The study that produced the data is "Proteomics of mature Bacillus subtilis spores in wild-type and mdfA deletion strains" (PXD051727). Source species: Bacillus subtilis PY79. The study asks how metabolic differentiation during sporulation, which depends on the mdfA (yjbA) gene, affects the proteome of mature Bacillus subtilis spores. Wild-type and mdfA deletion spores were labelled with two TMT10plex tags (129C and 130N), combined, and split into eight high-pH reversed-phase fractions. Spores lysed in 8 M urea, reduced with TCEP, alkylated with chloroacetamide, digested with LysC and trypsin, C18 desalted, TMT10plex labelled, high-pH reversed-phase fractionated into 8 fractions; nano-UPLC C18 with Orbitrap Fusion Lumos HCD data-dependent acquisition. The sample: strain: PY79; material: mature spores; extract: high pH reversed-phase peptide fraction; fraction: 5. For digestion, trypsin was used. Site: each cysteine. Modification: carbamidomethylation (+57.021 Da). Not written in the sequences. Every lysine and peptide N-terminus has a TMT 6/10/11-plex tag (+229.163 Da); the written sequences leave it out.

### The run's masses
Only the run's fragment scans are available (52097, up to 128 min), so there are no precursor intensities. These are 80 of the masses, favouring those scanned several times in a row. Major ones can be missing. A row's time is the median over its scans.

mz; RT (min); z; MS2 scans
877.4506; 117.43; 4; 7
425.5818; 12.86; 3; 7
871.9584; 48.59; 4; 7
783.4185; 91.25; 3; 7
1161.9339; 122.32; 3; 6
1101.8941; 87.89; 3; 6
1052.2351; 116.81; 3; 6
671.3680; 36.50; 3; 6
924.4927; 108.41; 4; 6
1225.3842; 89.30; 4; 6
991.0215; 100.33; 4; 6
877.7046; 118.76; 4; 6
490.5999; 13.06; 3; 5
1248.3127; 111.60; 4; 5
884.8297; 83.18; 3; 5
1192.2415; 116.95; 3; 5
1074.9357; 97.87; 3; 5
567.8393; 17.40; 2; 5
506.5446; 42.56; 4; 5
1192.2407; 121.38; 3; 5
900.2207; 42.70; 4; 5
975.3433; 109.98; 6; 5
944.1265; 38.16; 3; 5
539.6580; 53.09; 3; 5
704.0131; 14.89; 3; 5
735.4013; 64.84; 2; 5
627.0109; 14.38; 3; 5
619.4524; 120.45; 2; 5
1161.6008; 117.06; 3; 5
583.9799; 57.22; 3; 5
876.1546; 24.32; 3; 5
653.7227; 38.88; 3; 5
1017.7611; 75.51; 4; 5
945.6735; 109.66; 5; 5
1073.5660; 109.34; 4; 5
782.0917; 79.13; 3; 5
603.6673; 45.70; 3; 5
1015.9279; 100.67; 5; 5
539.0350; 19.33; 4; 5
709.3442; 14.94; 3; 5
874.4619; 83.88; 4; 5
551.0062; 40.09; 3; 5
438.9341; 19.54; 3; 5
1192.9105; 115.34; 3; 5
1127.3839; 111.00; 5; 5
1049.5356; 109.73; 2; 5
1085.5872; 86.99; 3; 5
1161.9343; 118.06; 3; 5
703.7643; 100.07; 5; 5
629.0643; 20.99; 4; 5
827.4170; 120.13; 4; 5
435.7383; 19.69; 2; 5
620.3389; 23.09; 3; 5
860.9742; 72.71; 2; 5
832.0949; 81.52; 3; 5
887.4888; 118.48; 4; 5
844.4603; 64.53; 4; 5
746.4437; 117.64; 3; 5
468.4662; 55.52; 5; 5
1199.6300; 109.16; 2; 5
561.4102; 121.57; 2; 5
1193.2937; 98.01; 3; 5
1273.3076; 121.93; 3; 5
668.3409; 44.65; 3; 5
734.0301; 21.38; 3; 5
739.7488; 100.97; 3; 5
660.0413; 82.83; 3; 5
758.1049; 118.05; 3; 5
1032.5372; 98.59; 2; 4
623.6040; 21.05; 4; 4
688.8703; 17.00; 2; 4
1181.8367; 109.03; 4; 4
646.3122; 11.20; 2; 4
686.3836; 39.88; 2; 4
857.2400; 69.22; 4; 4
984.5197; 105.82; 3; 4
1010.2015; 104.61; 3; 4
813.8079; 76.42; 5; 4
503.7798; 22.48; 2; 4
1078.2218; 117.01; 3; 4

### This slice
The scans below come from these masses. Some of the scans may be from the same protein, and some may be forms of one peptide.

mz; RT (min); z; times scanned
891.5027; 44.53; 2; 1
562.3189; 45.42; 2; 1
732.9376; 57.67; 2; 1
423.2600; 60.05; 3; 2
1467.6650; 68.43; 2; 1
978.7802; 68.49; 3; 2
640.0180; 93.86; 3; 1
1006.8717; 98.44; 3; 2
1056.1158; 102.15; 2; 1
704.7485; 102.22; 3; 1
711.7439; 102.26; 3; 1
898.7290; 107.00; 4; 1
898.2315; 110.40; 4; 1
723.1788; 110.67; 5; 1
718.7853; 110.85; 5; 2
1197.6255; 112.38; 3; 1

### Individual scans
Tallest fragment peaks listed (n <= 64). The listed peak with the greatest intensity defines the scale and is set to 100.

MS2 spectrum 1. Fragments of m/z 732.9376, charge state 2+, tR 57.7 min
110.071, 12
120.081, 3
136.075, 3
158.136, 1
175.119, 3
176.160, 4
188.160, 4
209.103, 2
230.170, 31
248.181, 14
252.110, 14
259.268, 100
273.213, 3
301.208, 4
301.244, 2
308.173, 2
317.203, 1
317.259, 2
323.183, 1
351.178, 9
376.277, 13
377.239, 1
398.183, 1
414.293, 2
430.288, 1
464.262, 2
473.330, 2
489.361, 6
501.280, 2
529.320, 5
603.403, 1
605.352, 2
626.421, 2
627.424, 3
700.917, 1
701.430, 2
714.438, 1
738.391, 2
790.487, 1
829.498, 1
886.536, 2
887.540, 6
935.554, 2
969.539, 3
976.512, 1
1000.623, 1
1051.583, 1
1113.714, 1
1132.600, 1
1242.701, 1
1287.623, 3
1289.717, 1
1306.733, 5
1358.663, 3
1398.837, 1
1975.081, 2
Proposed sequence: AIDFYHLK [fairly confident]
Protein: Uncharacterized protein YbcH (ybcH, O34795)
Fragment annotation: 110.07 (Imm-H) | 120.08 (Imm-F) | 136.08 (Imm-Y) | 230.17 (tag ion) | 273.21 (a1) | 301.21 (b1) | 376.28 (y1) | 414.29 (b2) | 489.36 (y2) | 529.32 (b3) | 626.42 (y3) | 976.51 (b6) | 1051.58 (y6)

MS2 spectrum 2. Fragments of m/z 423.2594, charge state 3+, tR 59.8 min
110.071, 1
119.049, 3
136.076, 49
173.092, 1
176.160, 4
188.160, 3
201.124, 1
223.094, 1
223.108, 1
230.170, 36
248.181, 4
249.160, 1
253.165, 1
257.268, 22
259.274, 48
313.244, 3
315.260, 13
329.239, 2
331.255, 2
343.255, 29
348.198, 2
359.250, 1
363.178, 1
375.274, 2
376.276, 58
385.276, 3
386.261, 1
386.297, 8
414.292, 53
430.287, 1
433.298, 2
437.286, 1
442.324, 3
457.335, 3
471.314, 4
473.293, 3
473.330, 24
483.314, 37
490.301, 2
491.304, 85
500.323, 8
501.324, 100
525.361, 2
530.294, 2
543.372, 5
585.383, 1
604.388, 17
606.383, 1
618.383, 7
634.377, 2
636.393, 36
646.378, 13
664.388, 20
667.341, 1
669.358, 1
Proposed sequence: LASYLDK [confident]
Protein: Keratin, type I cytoskeletal 9 (KRT9, P35527, Homo sapiens) (or a close relative), a common contaminant
Fragment annotation: 136.08 (Imm-Y) | 230.17 (tag ion) | 315.26 (a1) | 343.26 (b1) | 359.25 (y1-NH3) | 376.28 (y1) | 386.30 (a2) | 414.29 (b2) | 473.29 (y2-H2O) | 473.33 (a3) | 483.31 (b3-H2O) | 491.30 (y2) | 501.32 (b3) | 604.39 (y3) | 636.39 (a4) | 646.38 (b4-H2O) | 664.39 (b4)

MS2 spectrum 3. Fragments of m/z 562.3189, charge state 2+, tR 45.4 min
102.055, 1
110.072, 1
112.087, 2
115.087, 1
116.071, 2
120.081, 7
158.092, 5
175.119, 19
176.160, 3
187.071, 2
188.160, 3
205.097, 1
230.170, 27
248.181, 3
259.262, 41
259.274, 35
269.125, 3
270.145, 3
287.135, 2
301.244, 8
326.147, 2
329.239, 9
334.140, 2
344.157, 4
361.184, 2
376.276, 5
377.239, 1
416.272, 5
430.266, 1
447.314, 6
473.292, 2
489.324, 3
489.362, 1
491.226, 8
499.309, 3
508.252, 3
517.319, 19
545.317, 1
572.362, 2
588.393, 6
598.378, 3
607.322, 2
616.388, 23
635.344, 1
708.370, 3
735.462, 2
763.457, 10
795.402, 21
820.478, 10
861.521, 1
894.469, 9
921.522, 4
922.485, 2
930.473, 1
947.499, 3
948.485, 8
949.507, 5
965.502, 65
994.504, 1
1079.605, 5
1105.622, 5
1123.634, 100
Proposed sequence: VSTVFGER [confident]
Protein: Gamma-D-glutamyl-L-lysine dipeptidyl-peptidase (ykfC, O35010)
Fragment annotation: 102.06 (Imm-E) | 112.09 (Imm-R-NH3) | 120.08 (Imm-F) | 158.09 (y1-NH3) | 175.12 (y1) | 230.17 (tag ion) | 287.14 (y2-NH3) | 301.24 (a1) | 329.24 (b1) | 334.14 (FGE internal) | 344.16 (y3-NH3) | 361.18 (y3) | 416.27 (b2) | 489.32 (a3) | 491.23 (y4-NH3) | 499.31 (b3-H2O) | 508.25 (y4) | 517.32 (b3) | 588.39 (a4) | 598.38 (b4-H2O) | 607.32 (y5) | 616.39 (b4) | 708.37 (y6) | 735.46 (a5) | 763.46 (b5) | 795.40 (y7) | 820.48 (b6) | 1123.63 (precursor)

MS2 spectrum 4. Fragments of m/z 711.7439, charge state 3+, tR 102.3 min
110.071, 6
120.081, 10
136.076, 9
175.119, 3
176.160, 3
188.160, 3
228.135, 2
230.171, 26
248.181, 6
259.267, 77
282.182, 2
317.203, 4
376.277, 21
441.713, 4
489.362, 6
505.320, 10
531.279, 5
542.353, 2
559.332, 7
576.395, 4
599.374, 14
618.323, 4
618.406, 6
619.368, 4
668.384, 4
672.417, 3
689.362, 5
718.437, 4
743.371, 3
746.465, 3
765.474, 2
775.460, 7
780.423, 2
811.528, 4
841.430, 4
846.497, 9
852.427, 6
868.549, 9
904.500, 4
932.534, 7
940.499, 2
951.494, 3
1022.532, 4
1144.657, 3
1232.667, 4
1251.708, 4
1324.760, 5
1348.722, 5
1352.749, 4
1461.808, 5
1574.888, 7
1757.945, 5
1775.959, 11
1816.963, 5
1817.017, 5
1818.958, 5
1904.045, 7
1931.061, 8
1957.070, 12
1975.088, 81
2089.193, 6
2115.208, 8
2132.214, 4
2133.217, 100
Proposed sequence: SIEILTLTETIYEK and a sodium ion in place of a proton (+21.982 Da), position not fixed by the fragments [fairly confident]
Protein: Gamma-D-glutamyl-L-lysine dipeptidyl-peptidase (ykfC, O35010)
Fragment annotation: 136.08 (Imm-Y) | 230.17 (tag ion) | 317.20 (b1) | 376.28 (y1) | 505.32 (y2) | 559.33 (b3) | 668.38 (y3) | 672.42 (b4) | 1251.71 (b9) | 1324.76 (a10) | 1348.72 (y9) | 1352.75 (b10) | 1461.81 (y10) | 1574.89 (y11) | 1757.95 (b13) | 1817.02 (y13) | 2133.22 (precursor)

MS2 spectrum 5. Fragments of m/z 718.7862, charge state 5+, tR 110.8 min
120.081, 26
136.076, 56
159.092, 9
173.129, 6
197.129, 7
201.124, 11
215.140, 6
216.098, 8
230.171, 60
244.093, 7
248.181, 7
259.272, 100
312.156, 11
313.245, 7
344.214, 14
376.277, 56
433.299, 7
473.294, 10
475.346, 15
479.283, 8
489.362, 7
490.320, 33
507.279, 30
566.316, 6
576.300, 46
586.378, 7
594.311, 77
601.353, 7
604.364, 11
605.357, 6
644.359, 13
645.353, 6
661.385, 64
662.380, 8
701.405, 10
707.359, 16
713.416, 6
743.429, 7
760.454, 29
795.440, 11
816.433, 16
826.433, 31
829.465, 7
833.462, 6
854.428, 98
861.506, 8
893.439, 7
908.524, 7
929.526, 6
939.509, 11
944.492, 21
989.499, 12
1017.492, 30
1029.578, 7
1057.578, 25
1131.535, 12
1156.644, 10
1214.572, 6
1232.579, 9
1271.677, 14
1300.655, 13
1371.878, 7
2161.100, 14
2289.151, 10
Proposed sequence: NYSPYYNTIDDLKDQIVDLTVGNNK [confident]
Protein: Keratin, type I cytoskeletal 9 (KRT9, P35527, Homo sapiens) (or a close relative), a common contaminant
Fragment annotation: 136.08 (Imm-Y) | 173.13 (TV-CO internal) | 197.13 (TI-H2O internal) | 201.12 (TV internal) | 215.14 (TI internal) | 216.10 (NT internal) | 230.17 (tag ion) | 244.09 (DQ internal) | 344.21 (b1) | 376.28 (y1) | 473.29 (y2-NH3) | 479.28 (a2) | 490.32 (y2) | 507.28 (b2) | 566.32 (a3) | 576.30 (b3-H2O) | 586.38 (DLK internal) | 594.31 (b3) | 601.35 (KDQ internal) | 604.36 (y3) | 644.36 (y4-NH3) | 661.39 (y4) | 701.41 (DDLK internal) | 743.43 (y5-NH3) | 760.45 (y5) | 826.43 (a5) | 854.43 (b5) | 861.51 (y6) | 989.50 (a6) | 1017.49 (b6) | 1131.54 (b7) | 1214.57 (b8-H2O) | 1232.58 (b8) | 2161.10 (b14) | 2289.15 (b15)

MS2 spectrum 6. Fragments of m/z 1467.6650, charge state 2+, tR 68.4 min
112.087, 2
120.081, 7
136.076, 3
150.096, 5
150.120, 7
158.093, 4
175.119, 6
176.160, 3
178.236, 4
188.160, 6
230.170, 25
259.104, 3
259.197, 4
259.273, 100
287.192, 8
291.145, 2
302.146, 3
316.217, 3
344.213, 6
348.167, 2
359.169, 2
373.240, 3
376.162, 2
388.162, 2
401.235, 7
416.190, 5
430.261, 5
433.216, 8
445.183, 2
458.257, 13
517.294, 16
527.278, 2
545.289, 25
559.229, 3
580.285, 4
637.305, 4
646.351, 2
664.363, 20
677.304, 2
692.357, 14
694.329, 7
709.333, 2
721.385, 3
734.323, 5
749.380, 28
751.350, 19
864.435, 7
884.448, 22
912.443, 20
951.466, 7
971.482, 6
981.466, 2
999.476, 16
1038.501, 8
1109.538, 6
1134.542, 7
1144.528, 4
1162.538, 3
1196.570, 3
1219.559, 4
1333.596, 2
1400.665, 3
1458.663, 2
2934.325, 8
Proposed sequence: GGGGSFGYSYGGGSGGGFSASSLGGGFGGGSR [confident]
Protein: Keratin, type I cytoskeletal 9 (KRT9, P35527, Homo sapiens) (or a close relative), a common contaminant
Fragment annotation: 112.09 (Imm-R-NH3) | 120.08 (Imm-F) | 136.08 (Imm-Y) | 158.09 (y1-NH3) | 175.12 (y1) | 230.17 (tag ion) | 259.10 (GGGS internal) | 259.20 (a1) | 287.19 (b1) | 302.15 (y3-NH3) | 316.22 (a2) | 344.21 (b2) | 359.17 (y4-NH3) | 373.24 (a3) | 401.24 (b3) | 416.19 (y5-NH3) | 430.26 (a4) | 433.22 (y5) | 458.26 (b4) | 517.29 (a5) | 527.28 (b5-H2O) | 545.29 (b5) | 580.29 (y6) | 637.31 (y7) | 664.36 (a6) | 677.30 (y8-NH3) | 692.36 (b6) | 694.33 (y8) | 721.39 (a7) | 734.32 (y9-NH3) | 749.38 (b7) | 751.35 (y9) | 864.44 (y10) | 884.45 (a8) | 912.44 (b8) | 951.47 (y11) | 971.48 (a9) | 981.47 (b9-H2O) | 999.48 (b9) | 1038.50 (y12) | 1109.54 (y13) | 1134.54 (a10) | 1144.53 (b10-H2O) | 1162.54 (b10) | 1196.57 (y14) | 1219.56 (b11) | 1333.60 (b13) | 1400.67 (y16) | 1458.66 (precursor-H2O++) | 2934.33 (precursor)

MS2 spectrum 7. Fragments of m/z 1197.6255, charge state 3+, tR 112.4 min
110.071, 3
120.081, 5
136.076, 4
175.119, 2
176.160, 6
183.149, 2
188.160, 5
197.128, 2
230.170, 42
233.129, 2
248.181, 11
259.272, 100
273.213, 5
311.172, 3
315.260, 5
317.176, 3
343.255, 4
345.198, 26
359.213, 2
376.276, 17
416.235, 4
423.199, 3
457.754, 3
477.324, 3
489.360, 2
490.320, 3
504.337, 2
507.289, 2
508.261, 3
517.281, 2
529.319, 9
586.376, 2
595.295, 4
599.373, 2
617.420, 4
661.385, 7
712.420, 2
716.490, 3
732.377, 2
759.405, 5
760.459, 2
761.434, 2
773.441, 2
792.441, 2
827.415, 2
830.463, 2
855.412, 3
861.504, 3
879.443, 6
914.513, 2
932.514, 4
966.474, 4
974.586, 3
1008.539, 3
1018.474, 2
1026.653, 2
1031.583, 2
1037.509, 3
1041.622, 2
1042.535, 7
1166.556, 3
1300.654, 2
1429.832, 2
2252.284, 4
Compared with scan 5, the neutral mass is about 0.96 Da heavier. Shared peaks include that scan's y1, y2, y4, y5 and y6. Shifted by that mass: scan 5's b6 to 1018.47.
Proposed sequence: N(+0.98)YSPYYNTIDDLKDQIVDLTVGNNK [confident]
Protein: Keratin, type I cytoskeletal 9 (KRT9, P35527, Homo sapiens) (or a close relative), a common contaminant
Fragment annotation: 136.08 (Imm-Y) | 230.17 (tag ion) | 345.20 (b1) | 376.28 (y1) | 490.32 (y2) | 508.26 (b2) | 586.38 (DLK internal) | 595.30 (b3) | 661.39 (y4) | 760.46 (y5) | 827.42 (a5) | 855.41 (b5) | 861.50 (y6) | 974.59 (y7) | 1018.47 (b6) | 1300.65 (b18-NH3++) | 1429.83 (y11)

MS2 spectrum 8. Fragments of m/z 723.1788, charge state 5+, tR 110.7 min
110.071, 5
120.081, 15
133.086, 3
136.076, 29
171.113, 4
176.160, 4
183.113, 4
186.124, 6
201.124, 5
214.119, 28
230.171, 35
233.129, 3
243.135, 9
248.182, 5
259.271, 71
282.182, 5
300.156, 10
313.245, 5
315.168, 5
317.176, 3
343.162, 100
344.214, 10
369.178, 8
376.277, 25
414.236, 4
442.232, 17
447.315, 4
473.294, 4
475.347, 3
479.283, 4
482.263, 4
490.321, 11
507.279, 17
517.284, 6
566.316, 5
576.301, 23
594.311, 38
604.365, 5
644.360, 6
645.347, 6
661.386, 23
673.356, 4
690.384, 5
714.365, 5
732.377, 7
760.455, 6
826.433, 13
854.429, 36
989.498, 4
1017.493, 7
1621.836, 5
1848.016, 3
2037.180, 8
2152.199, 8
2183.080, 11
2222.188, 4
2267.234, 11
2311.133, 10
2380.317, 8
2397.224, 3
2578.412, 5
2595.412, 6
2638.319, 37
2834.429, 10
Relative to scan 5, this peptide measures about 21.96 Da heavier. Recurring here: that scan's b3, b5, b6, y1, y2, y3, y4 and y5. Moved by the same mass: scan 5's b14 to 2183.08, b15 to 2311.13.
Proposed sequence: NYSPYYNTIDDLKDQIVDLTVGNNK plus a sodium ion in place of a proton (+21.982 Da), site not determined [fairly confident]
Protein: Keratin, type I cytoskeletal 9 (KRT9, P35527, Homo sapiens) (or a close relative), a common contaminant
Fragment annotation: 136.08 (Imm-Y) | 183.11 (TV-H2O internal) | 201.12 (TV internal) | 230.17 (tag ion) | 344.21 (b1) | 376.28 (y1) | 473.29 (y2-NH3) | 479.28 (a2) | 490.32 (y2) | 507.28 (b2) | 566.32 (a3) | 576.30 (b3-H2O) | 594.31 (b3) | 604.37 (y3) | 644.36 (y4-NH3) | 661.39 (y4) | 673.36 (b4-H2O) | 760.46 (y5) | 826.43 (a5) | 854.43 (b5) | 989.50 (a6) | 1017.49 (b6) | 2037.18 (y14) | 2152.20 (y15) | 2183.08 (b14) | 2267.23 (y16) | 2311.13 (b15) | 2380.32 (y17) | 2595.41 (y19) | 2638.32 (b18) | 2834.43 (b20-H2O)

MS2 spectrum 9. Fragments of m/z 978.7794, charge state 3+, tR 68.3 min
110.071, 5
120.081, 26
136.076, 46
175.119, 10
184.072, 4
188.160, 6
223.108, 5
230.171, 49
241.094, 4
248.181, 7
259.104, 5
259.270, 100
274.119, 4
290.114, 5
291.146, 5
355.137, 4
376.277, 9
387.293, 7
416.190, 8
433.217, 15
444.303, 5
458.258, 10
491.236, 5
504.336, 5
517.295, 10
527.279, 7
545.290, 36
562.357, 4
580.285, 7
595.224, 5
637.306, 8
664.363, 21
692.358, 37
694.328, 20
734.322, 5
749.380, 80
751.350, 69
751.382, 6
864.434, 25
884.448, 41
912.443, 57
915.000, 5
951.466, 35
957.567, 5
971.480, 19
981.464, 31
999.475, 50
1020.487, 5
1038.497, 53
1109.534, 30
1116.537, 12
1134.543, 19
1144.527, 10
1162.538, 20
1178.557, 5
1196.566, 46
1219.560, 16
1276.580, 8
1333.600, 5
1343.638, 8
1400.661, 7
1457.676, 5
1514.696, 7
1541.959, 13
Same neutral mass as scan 6, in a different charge state and at about the same time. Recurring here: that scan's y8, y9, y10, y11, y12, y13, y14 and y16.
Proposed sequence: GGGGSFGYSYGGGSGGGFSASSLGGGFGGGSR [confident]
Protein: Keratin, type I cytoskeletal 9 (KRT9, P35527, Homo sapiens) (or a close relative), a common contaminant
Fragment annotation: 120.08 (Imm-F) | 136.08 (Imm-Y) | 175.12 (y1) | 230.17 (tag ion) | 259.10 (GGGS internal) | 416.19 (y5-NH3) | 433.22 (y5) | 458.26 (b4) | 517.30 (a5) | 527.28 (b5-H2O) | 545.29 (b5) | 580.29 (y6) | 637.31 (y7) | 664.36 (a6) | 692.36 (b6) | 694.33 (y8) | 734.32 (y9-NH3) | 749.38 (b7) | 751.35 (y9) | 864.43 (y10) | 884.45 (a8) | 912.44 (b8) | 951.47 (y11) | 971.48 (a9) | 981.46 (b9-H2O) | 999.48 (b9) | 1020.49 (y12-H2O) | 1038.50 (y12) | 1109.53 (y13) | 1134.54 (a10) | 1144.53 (b10-H2O) | 1162.54 (b10) | 1178.56 (y14-H2O) | 1196.57 (y14) | 1219.56 (b11) | 1276.58 (b12) | 1333.60 (b13) | 1343.64 (y15) | 1400.66 (y16) | 1457.68 (y17) | 1514.70 (y18)

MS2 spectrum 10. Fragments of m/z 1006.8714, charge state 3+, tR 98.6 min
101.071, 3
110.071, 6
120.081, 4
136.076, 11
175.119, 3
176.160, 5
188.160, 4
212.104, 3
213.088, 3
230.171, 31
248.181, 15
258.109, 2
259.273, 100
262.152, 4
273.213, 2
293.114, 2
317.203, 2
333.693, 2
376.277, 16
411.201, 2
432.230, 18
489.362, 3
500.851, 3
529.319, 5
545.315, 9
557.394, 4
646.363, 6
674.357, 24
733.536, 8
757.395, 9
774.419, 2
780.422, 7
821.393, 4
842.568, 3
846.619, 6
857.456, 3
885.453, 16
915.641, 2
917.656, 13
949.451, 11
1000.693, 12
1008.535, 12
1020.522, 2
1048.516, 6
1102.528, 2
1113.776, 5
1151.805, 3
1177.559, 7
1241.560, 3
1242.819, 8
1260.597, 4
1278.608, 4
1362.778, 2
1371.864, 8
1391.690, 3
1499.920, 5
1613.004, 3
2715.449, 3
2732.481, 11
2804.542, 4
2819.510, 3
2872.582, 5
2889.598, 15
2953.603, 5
Proposed sequence: SDLEM(+15.99)QYETLQEELM(+15.99)ALKK [confident]
Protein: Keratin, type I cytoskeletal 9 (KRT9, P35527, Homo sapiens) (or a close relative), a common contaminant
Fragment annotation: 101.07 (Imm-Q) | 136.08 (Imm-Y) | 230.17 (tag ion) | 317.20 (b1) | 376.28 (y1) | 432.23 (b2) | 545.32 (b3) | 646.36 (a4) | 674.36 (b4) | 733.54 (y2) | 757.40 (b5-CH4SO) | 821.39 (b5) | 846.62 (y3) | 885.45 (b6-CH4SO) | 917.66 (y4) | 949.45 (b6) | 1000.69 (y5-CH4SO) | 1048.52 (b7-CH4SO) | 1113.78 (y6-CH4SO) | 1177.56 (b8-CH4SO) | 1241.56 (b8) | 1242.82 (y7-CH4SO) | 1278.61 (b9-CH4SO) | 1371.86 (y8-CH4SO) | 1391.69 (b10-CH4SO) | 1499.92 (y9-CH4SO) | 1613.00 (y10-CH4SO)

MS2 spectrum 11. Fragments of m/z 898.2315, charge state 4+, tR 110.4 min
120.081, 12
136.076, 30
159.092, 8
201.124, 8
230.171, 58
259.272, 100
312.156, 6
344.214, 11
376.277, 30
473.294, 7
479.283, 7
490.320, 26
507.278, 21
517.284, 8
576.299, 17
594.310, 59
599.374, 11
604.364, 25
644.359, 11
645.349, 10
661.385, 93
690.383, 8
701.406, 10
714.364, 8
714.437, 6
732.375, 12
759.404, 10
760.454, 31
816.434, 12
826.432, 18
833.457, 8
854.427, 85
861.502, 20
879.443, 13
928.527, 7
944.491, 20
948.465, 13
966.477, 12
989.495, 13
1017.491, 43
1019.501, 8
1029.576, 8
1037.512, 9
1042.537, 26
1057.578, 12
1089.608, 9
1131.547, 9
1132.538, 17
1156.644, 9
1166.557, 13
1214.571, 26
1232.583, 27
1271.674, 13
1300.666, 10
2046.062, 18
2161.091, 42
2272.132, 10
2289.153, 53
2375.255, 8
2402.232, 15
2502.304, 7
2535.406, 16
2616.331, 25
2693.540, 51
The same neutral mass as scan 5, in a different charge state and at about the same time. Recurring here: scan 5's b14, b15, y1, y2, y3, y4, y5 and y6.
Proposed sequence: NYSPYYNTIDDLKDQIVDLTVGNNK [confident]
Protein: Keratin, type I cytoskeletal 9 (KRT9, P35527, Homo sapiens) (or a close relative), a common contaminant
Fragment annotation: 136.08 (Imm-Y) | 201.12 (TV internal) | 230.17 (tag ion) | 344.21 (b1) | 376.28 (y1) | 473.29 (y2-NH3) | 479.28 (a2) | 490.32 (y2) | 507.28 (b2) | 576.30 (b3-H2O) | 594.31 (b3) | 604.36 (y3) | 644.36 (y4-NH3) | 661.39 (y4) | 701.41 (DDLK internal) | 714.44 (LKDQ internal) | 760.45 (y5) | 826.43 (a5) | 854.43 (b5) | 861.50 (y6) | 989.50 (a6) | 1017.49 (b6) | 1089.61 (y8) | 1214.57 (b8-H2O) | 1232.58 (b8) | 2046.06 (b13) | 2161.09 (b14) | 2272.13 (b15-NH3) | 2289.15 (b15) | 2402.23 (b16) | 2616.33 (b18)

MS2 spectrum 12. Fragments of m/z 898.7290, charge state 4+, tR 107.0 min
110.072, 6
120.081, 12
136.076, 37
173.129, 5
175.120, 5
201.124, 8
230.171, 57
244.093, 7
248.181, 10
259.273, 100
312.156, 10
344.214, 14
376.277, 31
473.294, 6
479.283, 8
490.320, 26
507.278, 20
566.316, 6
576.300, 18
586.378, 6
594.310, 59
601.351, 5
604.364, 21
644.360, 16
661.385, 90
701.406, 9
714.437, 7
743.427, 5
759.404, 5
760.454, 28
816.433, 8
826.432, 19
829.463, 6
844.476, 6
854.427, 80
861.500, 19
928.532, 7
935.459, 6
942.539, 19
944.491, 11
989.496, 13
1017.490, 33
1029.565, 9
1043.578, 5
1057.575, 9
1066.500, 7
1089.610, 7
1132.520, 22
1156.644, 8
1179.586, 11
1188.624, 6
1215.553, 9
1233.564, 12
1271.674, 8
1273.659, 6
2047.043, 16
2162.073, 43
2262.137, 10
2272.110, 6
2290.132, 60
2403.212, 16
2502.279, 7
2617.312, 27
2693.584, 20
Proposed sequence: NYSPYYN(+0.98)TIDDLKDQIVDLTVGNNK selected as M+1 [fairly confident]
Protein: Keratin, type I cytoskeletal 9 (KRT9, P35527, Homo sapiens) (or a close relative), a common contaminant
Fragment annotation: 136.08 (Imm-Y) | 173.13 (TV-CO internal) | 201.12 (TV internal) | 230.17 (tag ion) | 244.09 (DQ internal) | 344.21 (b1) | 376.28 (y1) | 473.29 (y2-NH3) | 479.28 (a2) | 490.32 (y2) | 507.28 (b2) | 566.32 (a3) | 576.30 (b3-H2O) | 586.38 (DLK internal) | 594.31 (b3) | 601.35 (KDQ internal) | 604.36 (y3) | 644.36 (y4-NH3) | 661.39 (y4) | 701.41 (DDLK internal) | 714.44 (LKDQ internal) | 743.43 (y5-NH3) | 760.45 (y5) | 826.43 (a5) | 844.48 (y6-NH3) | 854.43 (b5) | 861.50 (y6) | 989.50 (a6) | 1017.49 (b6) | 1089.61 (y8) | 1132.52 (b7) | 1215.55 (b8-H2O) | 1233.56 (b8) | 2047.04 (b13) | 2162.07 (b14) | 2262.14 (a15) | 2272.11 (b15-H2O) | 2290.13 (b15) | 2403.21 (b16) | 2502.28 (b17) | 2617.31 (b18)

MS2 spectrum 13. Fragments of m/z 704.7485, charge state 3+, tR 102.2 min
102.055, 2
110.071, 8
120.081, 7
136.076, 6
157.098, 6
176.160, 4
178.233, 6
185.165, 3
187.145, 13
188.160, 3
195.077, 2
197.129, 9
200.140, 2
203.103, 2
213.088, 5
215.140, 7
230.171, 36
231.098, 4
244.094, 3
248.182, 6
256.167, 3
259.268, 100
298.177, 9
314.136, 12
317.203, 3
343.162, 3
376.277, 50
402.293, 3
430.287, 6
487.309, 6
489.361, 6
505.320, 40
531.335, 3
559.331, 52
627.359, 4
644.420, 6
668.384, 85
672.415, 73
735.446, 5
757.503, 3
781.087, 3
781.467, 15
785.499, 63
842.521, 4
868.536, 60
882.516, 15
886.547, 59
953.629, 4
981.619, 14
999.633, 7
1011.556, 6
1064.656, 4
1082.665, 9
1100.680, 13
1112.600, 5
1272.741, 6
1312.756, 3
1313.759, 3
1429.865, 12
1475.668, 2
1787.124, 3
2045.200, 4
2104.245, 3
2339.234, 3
Proposed sequence: SIEILTLTETIYEK selected as M+1 [confident]
Protein: Gamma-D-glutamyl-L-lysine dipeptidyl-peptidase (ykfC, O35010)
Fragment annotation: 102.06 (Imm-E) | 136.08 (Imm-Y) | 187.15 (LT-CO internal) | 197.13 (LT-H2O internal) | 203.10 (TE-CO internal) | 213.09 (TE-H2O internal) | 215.14 (LT internal) | 230.17 (tag ion) | 231.10 (TE internal) | 317.20 (b1) | 376.28 (y1) | 402.29 (a2) | 430.29 (b2) | 487.31 (y2-H2O) | 505.32 (y2) | 531.34 (a3) | 559.33 (b3) | 644.42 (a4) | 668.38 (y3) | 672.42 (b4) | 757.50 (a5) | 781.47 (y4) | 785.50 (b5) | 868.54 (b6-H2O) | 882.52 (y5) | 886.55 (b6) | 981.62 (b7-H2O) | 999.63 (b7) | 1011.56 (y6) | 1082.67 (b8-H2O) | 1100.68 (b8) | 1112.60 (y7) | 1312.76 (b10-H2O) | 1313.76 (b10-H2O 13C)

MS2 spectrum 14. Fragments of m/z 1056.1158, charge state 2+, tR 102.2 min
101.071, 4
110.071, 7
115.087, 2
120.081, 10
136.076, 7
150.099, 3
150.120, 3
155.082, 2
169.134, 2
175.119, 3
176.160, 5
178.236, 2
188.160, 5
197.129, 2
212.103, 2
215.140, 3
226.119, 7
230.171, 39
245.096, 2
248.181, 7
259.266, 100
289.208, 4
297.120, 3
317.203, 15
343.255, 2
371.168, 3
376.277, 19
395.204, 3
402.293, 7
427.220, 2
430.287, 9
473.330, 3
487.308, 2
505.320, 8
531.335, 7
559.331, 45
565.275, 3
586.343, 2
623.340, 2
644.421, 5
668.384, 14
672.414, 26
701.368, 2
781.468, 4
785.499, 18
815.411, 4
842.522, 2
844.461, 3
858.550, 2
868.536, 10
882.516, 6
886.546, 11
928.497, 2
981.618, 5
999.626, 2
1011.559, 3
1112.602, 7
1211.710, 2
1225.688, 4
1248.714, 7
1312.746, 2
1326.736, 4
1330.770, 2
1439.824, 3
Compared with scan 4, the neutral mass is about 21.99 Da lighter. Recurring here: scan 4's b1, b3, b4, y1, y2 and y3. Shifted by that mass: scan 4's b10 to 1330.77, y9 to 1326.74, y10 to 1439.82.
Proposed sequence: SIEILTLTETIYEK [confident]
Protein: Gamma-D-glutamyl-L-lysine dipeptidyl-peptidase (ykfC, O35010)
Fragment annotation: 136.08 (Imm-Y) | 197.13 (LT-H2O internal) | 215.14 (LT internal) | 230.17 (tag ion) | 289.21 (a1) | 317.20 (b1) | 376.28 (y1) | 402.29 (a2) | 430.29 (b2) | 487.31 (y2-H2O) | 505.32 (y2) | 531.34 (a3) | 559.33 (b3) | 644.42 (a4) | 668.38 (y3) | 672.41 (b4) | 781.47 (y4) | 785.50 (b5) | 858.55 (a6) | 868.54 (b6-H2O) | 882.52 (y5) | 886.55 (b6) | 981.62 (b7-H2O) | 999.63 (b7) | 1011.56 (y6) | 1112.60 (y7) | 1211.71 (b9-H2O) | 1225.69 (y8) | 1326.74 (y9) | 1330.77 (b10) | 1439.82 (y10)

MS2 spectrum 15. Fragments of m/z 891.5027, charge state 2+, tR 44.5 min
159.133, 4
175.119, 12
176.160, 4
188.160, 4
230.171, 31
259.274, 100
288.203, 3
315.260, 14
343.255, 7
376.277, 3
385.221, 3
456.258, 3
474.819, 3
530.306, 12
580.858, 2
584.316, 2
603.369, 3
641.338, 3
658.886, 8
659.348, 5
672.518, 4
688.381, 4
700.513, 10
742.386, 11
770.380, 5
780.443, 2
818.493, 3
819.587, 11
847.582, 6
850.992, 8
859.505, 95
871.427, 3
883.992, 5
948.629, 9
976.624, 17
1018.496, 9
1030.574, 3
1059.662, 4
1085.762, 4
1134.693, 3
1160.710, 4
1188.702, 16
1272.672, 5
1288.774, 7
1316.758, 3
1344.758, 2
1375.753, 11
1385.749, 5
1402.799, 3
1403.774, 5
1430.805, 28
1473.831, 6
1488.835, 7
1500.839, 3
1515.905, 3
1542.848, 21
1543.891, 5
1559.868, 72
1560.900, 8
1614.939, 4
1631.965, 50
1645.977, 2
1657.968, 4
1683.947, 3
Proposed sequence: IKFEM(+15.99)EQNLR [fairly confident]
Protein: Keratin, type I cytoskeletal 9 (KRT9, P35527, Homo sapiens) (or a close relative), a common contaminant
Fragment annotation: 175.12 (y1) | 230.17 (tag ion) | 288.20 (y2) | 315.26 (a1) | 343.26 (b1) | 385.22 (y3-NH3) | 530.31 (y4) | 641.34 (y5-H2O) | 659.35 (y5) | 672.52 (a2) | 700.51 (b2) | 742.39 (y6-CH4SO) | 819.59 (a3) | 847.58 (b3) | 859.51 (precursor-CH4SO++) | 871.43 (y7-CH4SO) | 948.63 (a4) | 976.62 (b4) | 1018.50 (y8-CH4SO) | 1059.66 (b5-CH4SO) | 1188.70 (b6-CH4SO) | 1316.76 (b7-CH4SO) | 1375.75 (y9-CH4SO) | 1430.81 (b8-CH4SO) | 1543.89 (b9-CH4SO)

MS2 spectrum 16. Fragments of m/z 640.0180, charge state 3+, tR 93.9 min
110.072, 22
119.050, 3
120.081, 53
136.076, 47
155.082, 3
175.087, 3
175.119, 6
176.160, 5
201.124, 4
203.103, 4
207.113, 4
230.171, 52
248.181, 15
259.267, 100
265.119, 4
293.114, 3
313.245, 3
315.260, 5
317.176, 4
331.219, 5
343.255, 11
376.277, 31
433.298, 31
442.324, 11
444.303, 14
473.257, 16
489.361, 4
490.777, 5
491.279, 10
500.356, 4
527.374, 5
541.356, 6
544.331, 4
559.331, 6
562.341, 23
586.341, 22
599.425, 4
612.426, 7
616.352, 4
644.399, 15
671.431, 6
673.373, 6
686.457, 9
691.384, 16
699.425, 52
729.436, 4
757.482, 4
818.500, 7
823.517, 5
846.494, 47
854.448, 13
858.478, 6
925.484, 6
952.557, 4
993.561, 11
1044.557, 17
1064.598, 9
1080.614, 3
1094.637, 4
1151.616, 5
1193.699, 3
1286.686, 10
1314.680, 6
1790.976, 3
Proposed sequence: AGDLLFFAYEEGK [confident]
Protein: Gamma-D-glutamyl-L-lysine dipeptidyl-peptidase (ykfC, O35010)
Fragment annotation: 120.08 (Imm-F) | 136.08 (Imm-Y) | 230.17 (tag ion) | 265.12 (YE-CO internal) | 293.11 (YE internal) | 376.28 (y1) | 433.30 (y2) | 473.26 (b3) | 544.33 (y3-H2O) | 562.34 (y3) | 586.34 (b4) | 671.43 (a5) | 673.37 (y4-H2O) | 691.38 (y4) | 699.43 (b5) | 818.50 (a6) | 846.49 (b6) | 854.45 (y5) | 925.48 (y6) | 993.56 (b7) | 1064.60 (b8)

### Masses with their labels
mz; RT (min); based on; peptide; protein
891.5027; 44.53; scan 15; IKFEM(+15.99)EQNLR; KRT9 of Homo sapiens (or a close relative), a contaminant
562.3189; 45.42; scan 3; VSTVFGER; ykfC
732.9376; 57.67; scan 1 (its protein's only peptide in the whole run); AIDFYHLK; ybcH (rests on one peptide)
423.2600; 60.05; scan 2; LASYLDK; KRT9 of Homo sapiens (or a close relative), a contaminant
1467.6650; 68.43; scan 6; GGGGSFGYSYGGGSGGGFSASSLGGGFGGGSR; KRT9 of Homo sapiens (or a close relative), a contaminant
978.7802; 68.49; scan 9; GGGGSFGYSYGGGSGGGFSASSLGGGFGGGSR; KRT9 of Homo sapiens (or a close relative), a contaminant
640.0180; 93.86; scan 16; AGDLLFFAYEEGK; ykfC
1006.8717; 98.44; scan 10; SDLEM(+15.99)QYETLQEELM(+15.99)ALKK; KRT9 of Homo sapiens (or a close relative), a contaminant
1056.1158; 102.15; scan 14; SIEILTLTETIYEK; ykfC
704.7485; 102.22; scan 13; SIEILTLTETIYEK selected as M+1; ykfC
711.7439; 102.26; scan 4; SIEILTLTETIYEK with a sodium ion in place of a proton (+21.982 Da); the site is not settled; ykfC
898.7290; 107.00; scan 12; NYSPYYN(+0.98)TIDDLKDQIVDLTVGNNK selected as M+1; KRT9 of Homo sapiens (or a close relative), a contaminant
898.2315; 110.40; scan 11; NYSPYYNTIDDLKDQIVDLTVGNNK; KRT9 of Homo sapiens (or a close relative), a contaminant
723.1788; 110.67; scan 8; NYSPYYNTIDDLKDQIVDLTVGNNK plus a sodium ion in place of a proton (+21.982 Da), site not determined; KRT9 of Homo sapiens (or a close relative), a contaminant
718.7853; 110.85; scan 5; NYSPYYNTIDDLKDQIVDLTVGNNK; KRT9 of Homo sapiens (or a close relative), a contaminant
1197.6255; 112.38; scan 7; N(+0.98)YSPYYNTIDDLKDQIVDLTVGNNK; KRT9 of Homo sapiens (or a close relative), a contaminant

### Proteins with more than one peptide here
- Scans 2, 5, 6, 7, 8, 9, 10, 11, 12 and 15: 5 peptides of Keratin, type I cytoskeletal 9 (KRT9, P35527, Homo sapiens), a common contaminant. These scans cover residues 64-95, 164-170, 200-224, 241-250 and 272-290 of its 623 residues.
- Scans 3, 4, 13, 14 and 16: 3 peptides of Gamma-D-glutamyl-L-lysine dipeptidyl-peptidase (ykfC, O35010). These scans cover residues 149-156, 236-248 and 272-285 of its 296 residues.